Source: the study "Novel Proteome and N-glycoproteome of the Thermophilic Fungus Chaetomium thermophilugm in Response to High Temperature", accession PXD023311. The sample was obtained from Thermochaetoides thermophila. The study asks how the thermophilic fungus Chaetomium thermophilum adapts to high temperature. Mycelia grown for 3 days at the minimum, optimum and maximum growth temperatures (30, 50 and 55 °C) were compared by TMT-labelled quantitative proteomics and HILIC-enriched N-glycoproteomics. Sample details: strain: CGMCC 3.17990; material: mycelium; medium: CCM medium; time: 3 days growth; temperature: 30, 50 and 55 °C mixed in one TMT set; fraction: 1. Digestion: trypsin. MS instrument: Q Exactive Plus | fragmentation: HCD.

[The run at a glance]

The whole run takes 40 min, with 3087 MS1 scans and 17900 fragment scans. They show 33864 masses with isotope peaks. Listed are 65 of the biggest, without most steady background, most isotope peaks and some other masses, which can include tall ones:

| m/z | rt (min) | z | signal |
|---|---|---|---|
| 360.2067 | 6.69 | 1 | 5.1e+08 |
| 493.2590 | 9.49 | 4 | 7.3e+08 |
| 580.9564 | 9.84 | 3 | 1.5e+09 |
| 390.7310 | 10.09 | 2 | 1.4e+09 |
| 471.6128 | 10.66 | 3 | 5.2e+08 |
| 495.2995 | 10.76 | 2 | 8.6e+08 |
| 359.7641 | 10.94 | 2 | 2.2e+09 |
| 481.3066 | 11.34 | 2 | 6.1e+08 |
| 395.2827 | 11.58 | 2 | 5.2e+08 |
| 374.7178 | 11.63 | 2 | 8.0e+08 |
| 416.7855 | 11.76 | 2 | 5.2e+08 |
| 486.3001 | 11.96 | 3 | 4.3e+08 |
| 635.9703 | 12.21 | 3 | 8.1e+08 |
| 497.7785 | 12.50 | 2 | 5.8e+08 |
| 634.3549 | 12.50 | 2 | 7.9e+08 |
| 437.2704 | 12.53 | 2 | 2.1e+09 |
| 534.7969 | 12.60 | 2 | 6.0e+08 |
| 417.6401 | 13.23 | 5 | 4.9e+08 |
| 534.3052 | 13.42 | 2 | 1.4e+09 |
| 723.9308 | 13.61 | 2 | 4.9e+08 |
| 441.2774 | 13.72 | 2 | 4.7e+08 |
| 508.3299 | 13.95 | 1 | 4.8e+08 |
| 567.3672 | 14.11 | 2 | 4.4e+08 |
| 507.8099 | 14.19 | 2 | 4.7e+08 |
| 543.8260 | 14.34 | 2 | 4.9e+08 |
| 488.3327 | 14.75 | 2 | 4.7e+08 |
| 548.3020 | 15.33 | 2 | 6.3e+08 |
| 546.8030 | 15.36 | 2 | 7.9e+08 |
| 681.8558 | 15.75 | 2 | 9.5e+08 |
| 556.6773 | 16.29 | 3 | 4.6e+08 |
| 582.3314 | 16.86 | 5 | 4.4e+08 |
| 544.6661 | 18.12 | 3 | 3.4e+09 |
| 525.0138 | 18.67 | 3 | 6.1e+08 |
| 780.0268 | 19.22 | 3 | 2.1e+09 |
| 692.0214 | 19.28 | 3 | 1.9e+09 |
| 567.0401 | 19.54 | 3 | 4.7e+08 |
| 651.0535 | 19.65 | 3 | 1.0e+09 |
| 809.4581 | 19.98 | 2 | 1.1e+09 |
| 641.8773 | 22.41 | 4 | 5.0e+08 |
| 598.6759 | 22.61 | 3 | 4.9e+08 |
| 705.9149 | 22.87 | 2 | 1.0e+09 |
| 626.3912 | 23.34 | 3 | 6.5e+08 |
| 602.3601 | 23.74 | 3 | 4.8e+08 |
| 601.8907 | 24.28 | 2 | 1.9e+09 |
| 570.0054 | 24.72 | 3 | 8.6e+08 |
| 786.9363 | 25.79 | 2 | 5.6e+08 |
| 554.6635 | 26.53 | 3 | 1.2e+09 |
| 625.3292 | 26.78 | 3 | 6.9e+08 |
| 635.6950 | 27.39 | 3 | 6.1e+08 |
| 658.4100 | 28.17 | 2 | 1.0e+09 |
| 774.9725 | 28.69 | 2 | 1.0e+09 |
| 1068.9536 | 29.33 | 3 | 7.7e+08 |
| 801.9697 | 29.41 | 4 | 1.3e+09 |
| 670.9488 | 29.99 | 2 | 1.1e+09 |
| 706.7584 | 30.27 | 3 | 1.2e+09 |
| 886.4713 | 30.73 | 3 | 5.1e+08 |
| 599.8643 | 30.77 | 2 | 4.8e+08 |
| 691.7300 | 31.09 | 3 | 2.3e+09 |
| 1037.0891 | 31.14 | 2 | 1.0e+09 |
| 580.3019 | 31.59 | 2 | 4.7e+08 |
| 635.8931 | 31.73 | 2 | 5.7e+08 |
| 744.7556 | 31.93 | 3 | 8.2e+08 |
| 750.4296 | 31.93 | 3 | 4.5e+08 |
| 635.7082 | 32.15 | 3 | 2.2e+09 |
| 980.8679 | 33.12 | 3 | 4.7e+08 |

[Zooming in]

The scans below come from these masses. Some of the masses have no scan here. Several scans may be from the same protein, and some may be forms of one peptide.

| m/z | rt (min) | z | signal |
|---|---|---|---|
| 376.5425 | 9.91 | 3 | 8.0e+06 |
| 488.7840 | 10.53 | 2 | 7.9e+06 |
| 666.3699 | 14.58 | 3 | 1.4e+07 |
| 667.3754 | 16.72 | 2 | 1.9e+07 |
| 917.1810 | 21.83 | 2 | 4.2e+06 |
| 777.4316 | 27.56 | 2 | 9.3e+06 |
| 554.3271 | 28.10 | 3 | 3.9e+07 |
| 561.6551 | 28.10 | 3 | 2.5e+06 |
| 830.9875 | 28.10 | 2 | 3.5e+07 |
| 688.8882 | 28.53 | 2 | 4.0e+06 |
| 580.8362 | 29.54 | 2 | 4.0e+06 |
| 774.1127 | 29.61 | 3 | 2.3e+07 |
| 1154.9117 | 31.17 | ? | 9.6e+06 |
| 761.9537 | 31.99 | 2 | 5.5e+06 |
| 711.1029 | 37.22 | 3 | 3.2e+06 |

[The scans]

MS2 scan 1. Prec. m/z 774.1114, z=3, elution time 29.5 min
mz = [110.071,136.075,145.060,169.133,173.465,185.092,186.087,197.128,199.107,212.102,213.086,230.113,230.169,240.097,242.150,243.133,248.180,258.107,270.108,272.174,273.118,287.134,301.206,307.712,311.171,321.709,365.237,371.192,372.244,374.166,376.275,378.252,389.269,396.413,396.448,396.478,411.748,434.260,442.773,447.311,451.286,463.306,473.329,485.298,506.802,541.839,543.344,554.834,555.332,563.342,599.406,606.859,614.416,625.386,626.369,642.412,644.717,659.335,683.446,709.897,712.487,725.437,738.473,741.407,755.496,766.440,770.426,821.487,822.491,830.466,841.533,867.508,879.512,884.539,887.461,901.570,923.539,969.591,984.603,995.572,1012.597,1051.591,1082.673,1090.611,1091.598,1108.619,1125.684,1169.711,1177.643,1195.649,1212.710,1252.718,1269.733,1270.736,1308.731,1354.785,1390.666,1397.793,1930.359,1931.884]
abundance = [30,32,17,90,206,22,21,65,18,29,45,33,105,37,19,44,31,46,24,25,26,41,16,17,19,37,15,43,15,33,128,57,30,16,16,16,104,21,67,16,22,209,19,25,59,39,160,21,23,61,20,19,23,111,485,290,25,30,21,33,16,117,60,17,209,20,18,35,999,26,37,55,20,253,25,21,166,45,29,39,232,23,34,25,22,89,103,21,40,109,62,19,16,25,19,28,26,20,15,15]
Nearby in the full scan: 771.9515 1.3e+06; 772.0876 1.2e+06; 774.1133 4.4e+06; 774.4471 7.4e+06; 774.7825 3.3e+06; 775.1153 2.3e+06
Likeliest peptide: [TMT6plex]-ALEVLEDVGK[TMT6plex]WAEFVR via the M+1 peak - 0.65
Protein: Mediator of RNA polymerase II transcription subunit 1 (CTHT_0063280, G0SEC7, Chaetomium thermophilum), if the peptide is right
Assignments: 301.206 b1 | 311.171 y5++ | 543.344 b3 | 614.416 a4 | 642.412 b4 | 709.897 y10-NH3++ | 755.496 b5 | 830.466 y12-H2O++ | 884.539 b6

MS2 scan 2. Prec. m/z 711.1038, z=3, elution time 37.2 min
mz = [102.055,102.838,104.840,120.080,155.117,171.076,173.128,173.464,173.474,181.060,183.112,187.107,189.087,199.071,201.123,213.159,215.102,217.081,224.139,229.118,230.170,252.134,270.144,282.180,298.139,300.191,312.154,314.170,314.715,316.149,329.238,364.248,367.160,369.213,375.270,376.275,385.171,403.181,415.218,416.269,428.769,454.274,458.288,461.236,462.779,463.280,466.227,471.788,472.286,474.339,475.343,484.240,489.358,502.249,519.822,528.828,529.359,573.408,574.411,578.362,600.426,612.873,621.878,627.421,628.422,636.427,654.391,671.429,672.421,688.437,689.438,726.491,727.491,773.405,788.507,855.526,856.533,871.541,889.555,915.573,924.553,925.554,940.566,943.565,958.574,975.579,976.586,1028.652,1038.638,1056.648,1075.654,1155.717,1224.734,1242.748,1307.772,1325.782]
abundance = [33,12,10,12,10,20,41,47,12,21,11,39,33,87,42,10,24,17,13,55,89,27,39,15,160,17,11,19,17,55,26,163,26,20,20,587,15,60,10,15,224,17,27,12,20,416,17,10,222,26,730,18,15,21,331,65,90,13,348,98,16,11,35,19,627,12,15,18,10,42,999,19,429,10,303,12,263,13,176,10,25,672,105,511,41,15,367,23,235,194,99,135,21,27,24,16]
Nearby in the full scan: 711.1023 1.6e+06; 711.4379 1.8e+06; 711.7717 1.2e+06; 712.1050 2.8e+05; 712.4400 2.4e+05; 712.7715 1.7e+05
Likeliest peptide: [TMT6plex]-VSLVVESLVSTVDVVK[TMT6plex] - 0.99
Protein: Adenylyl cyclase-associated protein (CTHT_0034130, G0S645, Chaetomium thermophilum)
Assignments: 102.055 immonium E | 171.076 int(ST-H2O) | 173.128 int(SL-CO) | 183.112 int(SL-H2O) | 187.107 int(VS) | 189.087 int(ST) | 199.071 int(ES-H2O) | 201.123 int(SL) | 213.159 int(LV) | 215.102 int(VD) | 217.081 int(ES) | 229.118 int(VE) | 230.170 intact tag | 282.180 int(SLV-H2O) | 298.139 int(VES-H2O) | 300.191 int(SLV) | 314.170 int(VDV) | 316.149 int(VES) | 329.238 b1 | 376.275 y1 | 403.181 int(STVD) | 415.218 int(VVES) | 416.269 b2 | 475.343 y2 | 529.359 b3 | 574.411 y3 | 600.426 a4 | 628.422 b4 | 671.429 y4-H2O | 689.438 y4 | 727.491 b5 | 788.507 y5 | 856.533 b6 | 871.541 y6-H2O | 889.555 y6 | 915.573 a7 | 925.554 b7-H2O | 943.565 b7 | 958.574 y7-H2O | 976.586 y7 | 1028.652 a8 | 1038.638 b8-H2O | 1056.648 b8 | 1075.654 y8 | 1155.717 b9 | 1224.734 b10-H2O | 1242.748 b10 | 1325.782 b11-H2O

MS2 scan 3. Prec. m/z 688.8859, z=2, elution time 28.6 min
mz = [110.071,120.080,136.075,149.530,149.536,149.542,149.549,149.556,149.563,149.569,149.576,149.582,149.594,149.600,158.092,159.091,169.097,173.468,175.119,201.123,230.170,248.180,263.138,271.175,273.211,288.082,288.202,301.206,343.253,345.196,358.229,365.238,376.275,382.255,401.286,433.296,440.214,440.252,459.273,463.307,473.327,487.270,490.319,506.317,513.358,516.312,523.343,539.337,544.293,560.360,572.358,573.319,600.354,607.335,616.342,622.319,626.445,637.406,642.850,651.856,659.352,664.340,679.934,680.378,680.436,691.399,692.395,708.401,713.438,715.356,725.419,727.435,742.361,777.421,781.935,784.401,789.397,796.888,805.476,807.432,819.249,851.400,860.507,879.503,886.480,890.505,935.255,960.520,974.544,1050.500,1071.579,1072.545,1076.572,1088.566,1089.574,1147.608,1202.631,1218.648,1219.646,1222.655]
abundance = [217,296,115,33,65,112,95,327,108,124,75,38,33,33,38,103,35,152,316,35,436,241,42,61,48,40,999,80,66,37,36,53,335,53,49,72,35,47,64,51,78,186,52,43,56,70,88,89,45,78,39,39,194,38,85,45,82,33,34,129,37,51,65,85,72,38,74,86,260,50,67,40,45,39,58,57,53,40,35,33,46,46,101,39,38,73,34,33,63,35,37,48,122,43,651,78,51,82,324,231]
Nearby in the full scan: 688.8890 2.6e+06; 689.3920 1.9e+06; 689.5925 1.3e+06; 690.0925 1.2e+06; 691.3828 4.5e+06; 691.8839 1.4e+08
Likeliest peptide: [TMT6plex]-AGEILFNDLR - 0.99
Protein: Mediator of RNA polymerase II transcription subunit 1 (CTHT_0063280, G0SEC7, Chaetomium thermophilum)
Assignments: 120.080 immonium F | 158.092 y1-NH3 | 175.119 y1 | 230.170 intact tag | 271.175 y2-NH3 | 273.211 a1 | 288.202 y2 | 301.206 b1 | 358.229 b2 | 459.273 a3 | 487.270 b3 | 572.358 a4 | 600.354 b4 | 664.340 y5 | 680.378 p-NH3++ | 713.438 b5 | 777.421 y6 | 860.507 b6 | 890.505 y7 | 974.544 b7 | 1072.545 b8-NH3 | 1076.572 y9 | 1089.574 b8

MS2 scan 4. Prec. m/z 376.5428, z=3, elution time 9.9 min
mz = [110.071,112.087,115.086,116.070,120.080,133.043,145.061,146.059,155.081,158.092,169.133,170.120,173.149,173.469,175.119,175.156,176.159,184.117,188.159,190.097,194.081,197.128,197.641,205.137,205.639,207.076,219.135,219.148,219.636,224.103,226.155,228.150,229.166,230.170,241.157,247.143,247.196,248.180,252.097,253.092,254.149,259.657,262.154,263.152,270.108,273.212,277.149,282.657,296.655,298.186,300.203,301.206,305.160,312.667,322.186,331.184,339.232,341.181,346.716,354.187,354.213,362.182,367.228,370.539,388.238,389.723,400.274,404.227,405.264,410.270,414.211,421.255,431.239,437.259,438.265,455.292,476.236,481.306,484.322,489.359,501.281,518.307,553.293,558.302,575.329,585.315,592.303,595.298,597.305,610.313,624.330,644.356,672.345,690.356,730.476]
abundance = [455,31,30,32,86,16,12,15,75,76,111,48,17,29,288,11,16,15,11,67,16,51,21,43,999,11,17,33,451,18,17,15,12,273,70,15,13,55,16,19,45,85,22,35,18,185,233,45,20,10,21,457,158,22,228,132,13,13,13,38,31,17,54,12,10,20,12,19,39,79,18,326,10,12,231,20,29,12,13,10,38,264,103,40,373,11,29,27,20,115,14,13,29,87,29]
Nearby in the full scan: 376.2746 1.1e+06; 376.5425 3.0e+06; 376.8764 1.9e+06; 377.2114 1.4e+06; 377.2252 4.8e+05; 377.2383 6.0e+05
Likeliest peptide: [TMT6plex]-AHDGPVFR - 0.99
Protein: Transcription initiation factor TFIID subunit-like protein (CTHT_0068280, G0SH10, Chaetomium thermophilum)
Assignments: 110.071 immonium H | 112.087 immonium R-NH3 | 120.080 immonium F | 155.081 int(GP) | 158.092 y1-NH3 | 169.133 int(PV-CO) | 175.119 y1 | 197.128 int(PV) | 219.148 int(VF-CO) | 219.636 b2++ | 230.170 intact tag | 247.143 int(VF) | 253.092 int(HD) | 254.149 int(GPV) | 259.657 y4++ | 270.108 int(DGP) | 273.212 a1 | 277.149 b3++ | 296.655 b4-H2O++ | 301.206 b1 | 305.160 y2-NH3 | 322.186 y2 | 354.187 b5++ | 370.539 p-H2O+++ | 404.227 y3-NH3 | 410.270 a2 | 414.211 y7++ | 421.255 y3 | 438.265 b2 | 501.281 y4-NH3 | 518.307 y4 | 553.293 b3 | 558.302 y5-NH3 | 575.329 y5 | 592.303 b4-H2O | 610.313 b4 | 672.345 y6-H2O | 690.356 y6

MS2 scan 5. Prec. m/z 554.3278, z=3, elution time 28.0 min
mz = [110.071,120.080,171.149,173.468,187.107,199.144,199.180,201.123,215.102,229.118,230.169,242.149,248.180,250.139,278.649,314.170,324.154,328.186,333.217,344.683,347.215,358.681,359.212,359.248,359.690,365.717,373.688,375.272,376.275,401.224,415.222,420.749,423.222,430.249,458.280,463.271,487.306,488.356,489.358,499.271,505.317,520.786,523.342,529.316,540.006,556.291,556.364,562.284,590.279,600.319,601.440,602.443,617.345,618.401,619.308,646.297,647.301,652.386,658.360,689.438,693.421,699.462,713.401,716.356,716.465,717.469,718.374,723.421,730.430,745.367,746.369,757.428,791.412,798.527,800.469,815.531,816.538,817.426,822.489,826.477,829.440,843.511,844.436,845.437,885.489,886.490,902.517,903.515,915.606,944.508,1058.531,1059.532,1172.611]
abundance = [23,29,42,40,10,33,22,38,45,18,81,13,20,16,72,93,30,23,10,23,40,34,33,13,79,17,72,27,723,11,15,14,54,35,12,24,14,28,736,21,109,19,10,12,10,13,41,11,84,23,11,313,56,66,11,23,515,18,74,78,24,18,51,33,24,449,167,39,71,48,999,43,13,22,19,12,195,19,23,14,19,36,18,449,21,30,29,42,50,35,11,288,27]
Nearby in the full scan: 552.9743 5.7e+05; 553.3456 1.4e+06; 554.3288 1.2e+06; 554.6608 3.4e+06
Likeliest peptide: [TMT6plex]-EAC[Carbamidomethyl]GVVVDLIK[TMT6plex] - 0.99
Protein: RuvB-like helicase (CTHT_0006820, G0RYI5, Chaetomium thermophilum)
Assignments: 171.149 int(VV-CO) | 187.107 int(VD-CO) | 199.144 int(VV) | 201.123 int(DL-CO) | 215.102 int(VD) | 229.118 int(DL) | 230.169 intact tag | 314.170 int(VVD) | 328.186 int(VDL) | 359.212 b1 | 359.248 y1-NH3 | 376.275 y1 | 430.249 b2 | 489.358 y2 | 562.284 a3 | 590.279 b3 | 602.443 y3 | 619.308 a4 | 647.301 b4 | 699.462 y4-H2O | 717.469 y4 | 718.374 a5 | 746.369 b5 | 798.527 y5-H2O | 816.538 y5 | 845.437 b6 | 915.606 y6 | 944.508 b7 | 1059.532 b8 | 1172.611 b9

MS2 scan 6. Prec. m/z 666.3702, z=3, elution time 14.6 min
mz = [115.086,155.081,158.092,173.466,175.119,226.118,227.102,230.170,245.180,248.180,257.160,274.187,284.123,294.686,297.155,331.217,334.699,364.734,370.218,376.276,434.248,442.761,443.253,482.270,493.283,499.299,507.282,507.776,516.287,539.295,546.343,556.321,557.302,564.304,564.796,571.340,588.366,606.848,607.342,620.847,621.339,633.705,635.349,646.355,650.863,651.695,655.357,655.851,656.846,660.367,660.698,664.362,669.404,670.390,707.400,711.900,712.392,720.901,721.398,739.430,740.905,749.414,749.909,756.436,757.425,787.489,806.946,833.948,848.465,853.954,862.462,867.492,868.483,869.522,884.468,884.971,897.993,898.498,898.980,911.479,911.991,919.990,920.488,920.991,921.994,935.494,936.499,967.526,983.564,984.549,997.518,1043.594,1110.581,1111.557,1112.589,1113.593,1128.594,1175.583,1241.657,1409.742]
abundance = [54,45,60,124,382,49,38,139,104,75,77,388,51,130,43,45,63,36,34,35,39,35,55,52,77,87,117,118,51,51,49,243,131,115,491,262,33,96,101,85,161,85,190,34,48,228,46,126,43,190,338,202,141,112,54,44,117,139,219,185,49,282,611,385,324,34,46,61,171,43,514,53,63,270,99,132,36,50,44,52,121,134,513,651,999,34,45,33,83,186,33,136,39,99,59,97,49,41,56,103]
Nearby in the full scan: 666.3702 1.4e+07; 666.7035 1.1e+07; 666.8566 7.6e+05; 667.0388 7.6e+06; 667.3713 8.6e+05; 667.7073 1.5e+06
Likeliest peptide: [TMT6plex]-TTRPAQENISLGPQVR via the M+1 peak - 0.90
Assignments: 158.092 y1-NH3 | 175.119 y1 | 230.170 intact tag | 257.160 y2-NH3 | 274.187 y2 | 294.686 b3++ | 297.155 int(PAQ) | 331.217 b1 | 334.699 b4-NH3++ | 370.218 b5-NH3++ | 434.248 b6-NH3++ | 442.761 b6++ | 482.270 y4-NH3 | 499.299 y4 | 507.282 b7++ | 539.295 y5-NH3 | 556.321 y5 | 564.304 b8++ | 571.340 b3-NH3 | 588.366 b3 | 620.847 b9++ | 655.357 b10-H2O++ | 655.851 b10-NH3++ | 660.367 p-NH3+++ | 660.698 p-NH3+++ isotope | 664.362 b10++ | 669.404 y6 | 711.900 b11-H2O++ | 712.392 b11-NH3++ | 720.901 b11++ | 721.398 b11++ isotope | 739.430 b5-NH3 | 740.905 b12-NH3++ | 749.414 b12++ | 749.909 b12++ isotope | 756.436 y7 | 867.492 b6-NH3 | 869.522 y8 | 983.564 y9 | 1110.581 b8-NH3

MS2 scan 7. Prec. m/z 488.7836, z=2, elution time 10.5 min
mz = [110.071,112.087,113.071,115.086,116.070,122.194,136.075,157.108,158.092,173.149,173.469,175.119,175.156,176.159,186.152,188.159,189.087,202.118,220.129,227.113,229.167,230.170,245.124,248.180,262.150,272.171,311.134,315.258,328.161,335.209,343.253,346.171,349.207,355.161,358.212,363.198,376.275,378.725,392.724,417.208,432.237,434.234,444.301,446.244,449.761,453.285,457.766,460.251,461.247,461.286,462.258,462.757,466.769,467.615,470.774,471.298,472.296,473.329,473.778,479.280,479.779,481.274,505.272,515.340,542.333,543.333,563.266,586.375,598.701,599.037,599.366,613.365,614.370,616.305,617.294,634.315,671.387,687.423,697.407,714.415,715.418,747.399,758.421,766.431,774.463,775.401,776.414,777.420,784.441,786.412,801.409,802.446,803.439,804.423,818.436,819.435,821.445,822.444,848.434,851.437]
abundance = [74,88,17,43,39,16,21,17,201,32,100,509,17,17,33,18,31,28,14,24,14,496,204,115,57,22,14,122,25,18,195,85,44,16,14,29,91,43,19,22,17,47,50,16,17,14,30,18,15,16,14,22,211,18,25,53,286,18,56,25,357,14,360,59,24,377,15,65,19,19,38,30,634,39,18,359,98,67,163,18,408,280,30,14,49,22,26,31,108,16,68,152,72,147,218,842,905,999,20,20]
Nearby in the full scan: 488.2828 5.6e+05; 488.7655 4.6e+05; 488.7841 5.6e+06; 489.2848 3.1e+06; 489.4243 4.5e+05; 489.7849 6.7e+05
Likeliest peptide: [TMT6plex]-LEAATSR - 0.99
Protein: Adenylyl cyclase-associated protein (CTHT_0034130, G0S645, Chaetomium thermophilum)
Assignments: 112.087 immonium R-NH3 | 157.108 y1-H2O | 158.092 y1-NH3 | 175.119 y1 | 189.087 int(TS) | 230.170 intact tag | 245.124 y2-NH3 | 262.150 y2 | 315.258 a1 | 343.253 b1 | 346.171 y3-NH3 | 363.198 y3 | 417.208 y4-NH3 | 434.234 y4 | 444.301 a2 | 472.296 b2 | 479.779 p-H2O++ | 505.272 y5 | 515.340 a3 | 543.333 b3 | 586.375 a4 | 614.370 b4 | 616.305 y6-H2O | 617.294 y6-NH3 | 634.315 y6 | 687.423 a5 | 697.407 b5-H2O | 715.418 b5 | 784.441 b6-H2O | 802.446 b6

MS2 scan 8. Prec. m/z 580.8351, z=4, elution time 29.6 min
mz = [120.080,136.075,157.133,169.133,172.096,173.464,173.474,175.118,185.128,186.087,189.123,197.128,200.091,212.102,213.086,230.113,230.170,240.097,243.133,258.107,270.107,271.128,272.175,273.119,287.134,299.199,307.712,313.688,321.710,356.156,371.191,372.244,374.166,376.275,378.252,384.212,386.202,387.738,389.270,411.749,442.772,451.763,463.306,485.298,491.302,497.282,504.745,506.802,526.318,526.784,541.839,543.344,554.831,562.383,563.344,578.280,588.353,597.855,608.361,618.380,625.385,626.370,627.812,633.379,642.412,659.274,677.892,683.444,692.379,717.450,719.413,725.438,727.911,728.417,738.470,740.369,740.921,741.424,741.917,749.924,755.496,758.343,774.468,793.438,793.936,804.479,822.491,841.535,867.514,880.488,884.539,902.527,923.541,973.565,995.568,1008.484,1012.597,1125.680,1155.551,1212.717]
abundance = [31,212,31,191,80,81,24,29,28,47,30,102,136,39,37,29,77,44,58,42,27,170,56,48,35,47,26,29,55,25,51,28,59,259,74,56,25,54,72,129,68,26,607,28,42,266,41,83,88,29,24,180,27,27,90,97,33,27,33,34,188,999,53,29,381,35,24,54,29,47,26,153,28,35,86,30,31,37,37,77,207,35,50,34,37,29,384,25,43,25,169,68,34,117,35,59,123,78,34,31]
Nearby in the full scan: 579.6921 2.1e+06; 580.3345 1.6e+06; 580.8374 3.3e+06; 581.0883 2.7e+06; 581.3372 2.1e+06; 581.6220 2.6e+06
Likeliest peptide: [TMT6plex]-ALEVLEDVGK[TMT6plex]WAEFVR via the M+1 peak - 0.50
Protein: Mediator of RNA polymerase II transcription subunit 1 (CTHT_0063280, G0SEC7, Chaetomium thermophilum), if the peptide is right
Assignments: 120.080 immonium F | 175.118 y1 | 543.344 b3 | 642.412 b4 | 755.496 b5 | 880.488 y13-NH3++ | 884.539 b6

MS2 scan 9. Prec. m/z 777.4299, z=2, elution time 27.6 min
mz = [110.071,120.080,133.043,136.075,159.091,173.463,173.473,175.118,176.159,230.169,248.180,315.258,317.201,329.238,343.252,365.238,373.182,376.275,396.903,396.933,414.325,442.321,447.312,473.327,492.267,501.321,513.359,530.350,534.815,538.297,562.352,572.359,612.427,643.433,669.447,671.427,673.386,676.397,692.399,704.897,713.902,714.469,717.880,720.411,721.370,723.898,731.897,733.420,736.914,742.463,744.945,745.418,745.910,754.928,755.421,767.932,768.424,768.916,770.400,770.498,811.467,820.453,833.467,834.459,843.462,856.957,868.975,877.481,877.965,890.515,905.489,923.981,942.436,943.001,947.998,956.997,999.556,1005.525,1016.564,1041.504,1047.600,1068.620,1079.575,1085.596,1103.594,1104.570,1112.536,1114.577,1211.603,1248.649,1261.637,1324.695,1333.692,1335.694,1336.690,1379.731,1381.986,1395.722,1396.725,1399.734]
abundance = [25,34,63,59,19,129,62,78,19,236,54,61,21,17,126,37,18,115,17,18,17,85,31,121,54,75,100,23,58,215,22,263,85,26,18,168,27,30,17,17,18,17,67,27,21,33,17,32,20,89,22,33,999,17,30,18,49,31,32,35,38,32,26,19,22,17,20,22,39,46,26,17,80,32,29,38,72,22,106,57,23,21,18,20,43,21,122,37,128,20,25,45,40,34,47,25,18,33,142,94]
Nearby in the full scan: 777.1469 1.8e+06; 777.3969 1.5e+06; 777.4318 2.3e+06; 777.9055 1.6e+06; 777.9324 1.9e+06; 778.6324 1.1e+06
Likeliest peptide: [TMT6plex]-LVAVGTMDSYIR - 0.99
Protein: Transcription initiation factor TFIID subunit-like protein (CTHT_0068280, G0SH10, Chaetomium thermophilum)
Assignments: 136.075 immonium Y | 175.118 y1 | 230.169 intact tag | 315.258 a1 | 343.252 b1 | 414.325 a2 | 442.321 b2 | 513.359 b3 | 538.297 y4 | 612.427 b4 | 669.447 b5 | 768.424 p-H2O++ | 768.916 p-NH3++ | 770.498 b6 | 942.436 y8 | 1016.564 b8 | 1041.504 y9 | 1103.594 b9 | 1112.536 y10 | 1211.603 y11 | 1248.649 b10-H2O | 1379.731 b11

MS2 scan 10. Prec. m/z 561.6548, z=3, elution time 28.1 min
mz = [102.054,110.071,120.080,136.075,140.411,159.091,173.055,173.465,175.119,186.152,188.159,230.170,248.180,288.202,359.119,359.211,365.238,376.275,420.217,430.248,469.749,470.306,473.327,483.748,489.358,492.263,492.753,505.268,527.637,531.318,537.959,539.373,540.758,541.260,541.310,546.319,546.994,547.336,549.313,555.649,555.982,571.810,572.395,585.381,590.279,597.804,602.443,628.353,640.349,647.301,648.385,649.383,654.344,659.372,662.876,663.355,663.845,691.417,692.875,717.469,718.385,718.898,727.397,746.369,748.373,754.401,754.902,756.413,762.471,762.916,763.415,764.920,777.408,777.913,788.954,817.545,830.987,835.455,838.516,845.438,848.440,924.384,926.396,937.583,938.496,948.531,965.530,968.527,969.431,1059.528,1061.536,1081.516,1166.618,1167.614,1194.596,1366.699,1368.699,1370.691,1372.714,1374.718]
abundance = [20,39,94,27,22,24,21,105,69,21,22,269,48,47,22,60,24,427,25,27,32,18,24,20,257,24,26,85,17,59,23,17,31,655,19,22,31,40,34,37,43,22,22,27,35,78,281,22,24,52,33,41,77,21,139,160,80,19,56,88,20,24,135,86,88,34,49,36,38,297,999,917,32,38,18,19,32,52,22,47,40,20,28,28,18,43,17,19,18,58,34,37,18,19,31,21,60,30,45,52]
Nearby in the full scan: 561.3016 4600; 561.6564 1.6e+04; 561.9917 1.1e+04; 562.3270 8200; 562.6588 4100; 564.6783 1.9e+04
Relative to scan 5, the neutral mass is about 21.98 Da heavier. The peaks in common include scan 5's b2, b3, b4, b5, b6, y1, y2 and y3. Moved by the same mass: that scan's b8 to 1081.516, b9 to 1194.596, y5 to 838.516, y6 to 937.583.
Likeliest peptide: [TMT6plex]-EAC[Carbamidomethyl]GVVVDLIK[TMT6plex] + a sodium ion in place of a proton (+21.982 Da) (site open) - 0.90
Protein: RuvB-like helicase (CTHT_0006820, G0RYI5, Chaetomium thermophilum)
Assignments: 102.054 immonium E | 230.170 intact tag | 359.211 b1 | 376.275 y1 | 430.248 b2 | 489.358 y2 | 555.649 p-H2O+++ | 555.982 p-NH3+++ | 590.279 b3 | 602.443 y3 | 647.301 b4 | 662.876 y10++ | 746.369 b5 | 838.516 y5 | 845.438 b6 | 937.583 y6 | 1081.516 b8 | 1194.596 b9

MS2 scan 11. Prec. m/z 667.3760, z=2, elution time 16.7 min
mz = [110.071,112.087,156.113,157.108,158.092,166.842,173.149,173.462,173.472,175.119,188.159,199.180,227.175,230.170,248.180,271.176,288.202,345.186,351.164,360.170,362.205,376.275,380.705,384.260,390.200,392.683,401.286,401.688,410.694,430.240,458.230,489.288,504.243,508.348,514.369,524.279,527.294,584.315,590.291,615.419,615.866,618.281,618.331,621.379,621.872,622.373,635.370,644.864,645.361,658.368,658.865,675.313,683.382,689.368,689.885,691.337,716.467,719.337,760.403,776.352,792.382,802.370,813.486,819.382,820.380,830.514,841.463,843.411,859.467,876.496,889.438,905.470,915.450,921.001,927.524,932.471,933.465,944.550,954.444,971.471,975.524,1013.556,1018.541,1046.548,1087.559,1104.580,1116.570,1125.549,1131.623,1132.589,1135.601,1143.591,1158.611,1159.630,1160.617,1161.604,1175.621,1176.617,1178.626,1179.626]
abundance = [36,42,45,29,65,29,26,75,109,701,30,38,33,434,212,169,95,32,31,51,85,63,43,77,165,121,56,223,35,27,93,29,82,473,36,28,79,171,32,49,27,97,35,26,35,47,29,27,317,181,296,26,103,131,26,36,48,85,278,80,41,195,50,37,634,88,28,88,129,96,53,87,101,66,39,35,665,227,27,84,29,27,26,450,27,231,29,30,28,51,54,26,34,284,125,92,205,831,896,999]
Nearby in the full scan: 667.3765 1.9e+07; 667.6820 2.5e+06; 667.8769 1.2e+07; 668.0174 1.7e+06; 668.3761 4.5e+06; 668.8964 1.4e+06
Likeliest peptide: [TMT6plex]-C[Carbamidomethyl]NNTTIILR - 0.99
Protein: Adenylyl cyclase-associated protein (CTHT_0034130, G0S645, Chaetomium thermophilum)
Assignments: 112.087 immonium R-NH3 | 157.108 y1-H2O | 158.092 y1-NH3 | 175.119 y1 | 230.170 intact tag | 271.176 y2-NH3 | 288.202 y2 | 362.205 a1 | 384.260 y3-NH3 | 390.200 b1 | 401.286 y3 | 504.243 b2 | 514.369 y4 | 590.291 a3 | 615.419 y5 | 618.281 b3 | 658.368 p-H2O++ | 658.865 p-NH3++ | 691.337 a4 | 716.467 y6 | 719.337 b4 | 792.382 a5 | 802.370 b5-H2O | 813.486 y7-NH3 | 820.380 b5 | 830.514 y7 | 905.470 a6 | 915.450 b6-H2O | 927.524 y8-NH3 | 933.465 b6 | 944.550 y8 | 1046.548 b7 | 1159.630 b8

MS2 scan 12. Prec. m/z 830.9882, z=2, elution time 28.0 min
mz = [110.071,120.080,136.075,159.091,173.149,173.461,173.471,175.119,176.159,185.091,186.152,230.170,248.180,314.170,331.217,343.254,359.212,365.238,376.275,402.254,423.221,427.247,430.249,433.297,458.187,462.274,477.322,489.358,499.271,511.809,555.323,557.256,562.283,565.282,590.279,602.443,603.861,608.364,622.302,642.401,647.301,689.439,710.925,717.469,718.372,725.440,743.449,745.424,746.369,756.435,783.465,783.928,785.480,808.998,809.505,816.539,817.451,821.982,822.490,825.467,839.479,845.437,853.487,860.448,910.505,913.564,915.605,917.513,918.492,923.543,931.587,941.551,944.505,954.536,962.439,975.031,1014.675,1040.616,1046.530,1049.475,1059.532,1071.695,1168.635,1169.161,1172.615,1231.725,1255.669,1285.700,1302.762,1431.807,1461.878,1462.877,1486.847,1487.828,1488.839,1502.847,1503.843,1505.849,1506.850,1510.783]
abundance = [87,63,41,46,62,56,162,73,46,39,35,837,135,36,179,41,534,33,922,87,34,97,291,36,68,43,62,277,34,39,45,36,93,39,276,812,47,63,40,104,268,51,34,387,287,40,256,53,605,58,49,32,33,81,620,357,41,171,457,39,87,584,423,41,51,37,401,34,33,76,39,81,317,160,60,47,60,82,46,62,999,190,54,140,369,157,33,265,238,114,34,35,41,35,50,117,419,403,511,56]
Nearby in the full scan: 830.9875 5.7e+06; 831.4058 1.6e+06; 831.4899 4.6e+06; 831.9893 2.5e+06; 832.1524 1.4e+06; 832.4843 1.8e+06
Same neutral mass as scan 5, at another charge and at about the same time. Shared peaks include that scan's b8, b9, y1, y2, y3, y4, y5 and y6.
Likeliest peptide: [TMT6plex]-EAC[Carbamidomethyl]GVVVDLIK[TMT6plex] - 0.99
Protein: RuvB-like helicase (CTHT_0006820, G0RYI5, Chaetomium thermophilum)
Assignments: 230.170 intact tag | 314.170 int(VVD) | 331.217 a1 | 359.212 b1 | 376.275 y1 | 402.254 a2 | 430.249 b2 | 489.358 y2 | 562.283 a3 | 590.279 b3 | 602.443 y3 | 647.301 b4 | 717.469 y4 | 718.372 a5 | 746.369 b5 | 816.539 y5 | 821.982 p-H2O++ | 845.437 b6 | 915.605 y6 | 944.505 b7 | 1014.675 y7 | 1059.532 b8 | 1071.695 y8 | 1172.615 b9 | 1231.725 y9 | 1285.700 b10 | 1302.762 y10

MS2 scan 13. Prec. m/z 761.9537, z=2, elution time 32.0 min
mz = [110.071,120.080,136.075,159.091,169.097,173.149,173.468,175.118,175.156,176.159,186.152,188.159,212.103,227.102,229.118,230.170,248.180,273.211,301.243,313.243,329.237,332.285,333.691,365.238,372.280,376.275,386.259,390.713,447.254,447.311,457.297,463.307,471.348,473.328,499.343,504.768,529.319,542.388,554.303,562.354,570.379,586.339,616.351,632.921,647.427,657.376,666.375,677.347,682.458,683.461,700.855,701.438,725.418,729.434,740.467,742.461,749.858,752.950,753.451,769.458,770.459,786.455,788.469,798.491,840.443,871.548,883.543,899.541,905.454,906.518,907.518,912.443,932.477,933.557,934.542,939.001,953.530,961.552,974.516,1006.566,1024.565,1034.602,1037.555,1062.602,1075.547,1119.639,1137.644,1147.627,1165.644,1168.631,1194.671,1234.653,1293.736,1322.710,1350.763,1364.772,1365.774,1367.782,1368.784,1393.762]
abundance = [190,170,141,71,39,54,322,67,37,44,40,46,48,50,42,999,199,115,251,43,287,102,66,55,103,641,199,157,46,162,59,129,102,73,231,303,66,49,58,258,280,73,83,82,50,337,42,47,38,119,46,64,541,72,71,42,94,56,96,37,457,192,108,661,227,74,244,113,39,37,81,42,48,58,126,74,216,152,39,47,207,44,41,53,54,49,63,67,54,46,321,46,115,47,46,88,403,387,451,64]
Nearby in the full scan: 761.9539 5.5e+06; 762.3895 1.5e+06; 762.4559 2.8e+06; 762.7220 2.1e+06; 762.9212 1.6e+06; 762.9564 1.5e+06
Likeliest peptide: [TMT6plex]-VGLALDYWK[TMT6plex] - 0.99
Protein: Mediator of RNA polymerase II transcription subunit 1 (CTHT_0063280, G0SEC7, Chaetomium thermophilum)
Assignments: 136.075 immonium Y | 159.091 immonium W | 230.170 intact tag | 301.243 a1 | 329.237 b1 | 376.275 y1 | 386.259 b2 | 471.348 a3 | 499.343 b3 | 542.388 a4 | 562.354 y2 | 570.379 b4 | 683.461 b5 | 725.418 y3 | 752.950 p-H2O++ | 753.451 p-H2O++ isotope | 798.491 b6 | 840.443 y4 | 933.557 a7 | 953.530 y5 | 961.552 b7 | 1024.565 y6 | 1119.639 y7-H2O | 1137.644 y7 | 1147.627 b8 | 1194.671 y8

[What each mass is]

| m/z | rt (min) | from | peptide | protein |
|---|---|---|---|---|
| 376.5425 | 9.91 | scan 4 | [TMT6plex]-AHDGPVFR | Transcription initiation factor TFIID subunit-like protein (G0SH10) |
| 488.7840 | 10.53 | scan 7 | [TMT6plex]-LEAATSR | Adenylyl cyclase-associated protein (G0S645) |
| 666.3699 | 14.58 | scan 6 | [TMT6plex]-TTRPAQENISLGPQVR via the M+1 peak | - |
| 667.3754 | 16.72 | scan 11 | [TMT6plex]-C[Carbamidomethyl]NNTTIILR | Adenylyl cyclase-associated protein (G0S645) |
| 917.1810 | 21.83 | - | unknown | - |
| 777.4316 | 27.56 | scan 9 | [TMT6plex]-LVAVGTMDSYIR | Transcription initiation factor TFIID subunit-like protein (G0SH10) |
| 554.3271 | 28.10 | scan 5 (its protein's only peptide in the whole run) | [TMT6plex]-EAC[Carbamidomethyl]GVVVDLIK[TMT6plex] | RuvB-like helicase (G0RYI5) (rests on one peptide) |
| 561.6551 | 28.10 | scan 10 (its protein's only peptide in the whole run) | [TMT6plex]-EAC[Carbamidomethyl]GVVVDLIK[TMT6plex], carrying a sodium ion in place of a proton (+21.982 Da) at an undetermined site | RuvB-like helicase (G0RYI5) (rests on one peptide) |
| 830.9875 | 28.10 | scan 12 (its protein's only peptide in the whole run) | [TMT6plex]-EAC[Carbamidomethyl]GVVVDLIK[TMT6plex] | RuvB-like helicase (G0RYI5) (rests on one peptide) |
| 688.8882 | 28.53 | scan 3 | [TMT6plex]-AGEILFNDLR | Mediator of RNA polymerase II transcription subunit 1 (G0SEC7) |
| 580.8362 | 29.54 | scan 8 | [TMT6plex]-ALEVLEDVGK[TMT6plex]WAEFVR via the M+1 peak (only a guess) | Mediator of RNA polymerase II transcription subunit 1 (G0SEC7), if the peptide is right |
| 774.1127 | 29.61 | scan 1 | [TMT6plex]-ALEVLEDVGK[TMT6plex]WAEFVR via the M+1 peak (uncertain) | Mediator of RNA polymerase II transcription subunit 1 (G0SEC7), if the peptide is right |
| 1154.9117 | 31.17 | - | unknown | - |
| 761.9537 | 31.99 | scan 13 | [TMT6plex]-VGLALDYWK[TMT6plex] | Mediator of RNA polymerase II transcription subunit 1 (G0SEC7) |
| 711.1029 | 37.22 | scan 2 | [TMT6plex]-VSLVVESLVSTVDVVK[TMT6plex] | Adenylyl cyclase-associated protein (G0S645) |

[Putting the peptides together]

- Scans 2, 7 and 11: 3 peptides of Adenylyl cyclase-associated protein (CTHT_0034130, G0S645, Chaetomium thermophilum). These scans cover residues 17-23, 414-422 and 436-451 of its 540 residues.
- Scans 3 and 13: 2 peptides of Mediator of RNA polymerase II transcription subunit 1 (CTHT_0063280, G0SEC7, Chaetomium thermophilum). These scans cover residues 200-209 and 301-309 of its 736 residues. Scans 1 and 8 may belong here too.
- Scans 4 and 9: 2 peptides of Transcription initiation factor TFIID subunit-like protein (CTHT_0068280, G0SH10, Chaetomium thermophilum). These scans cover residues 392-403 and 493-500 of its 767 residues.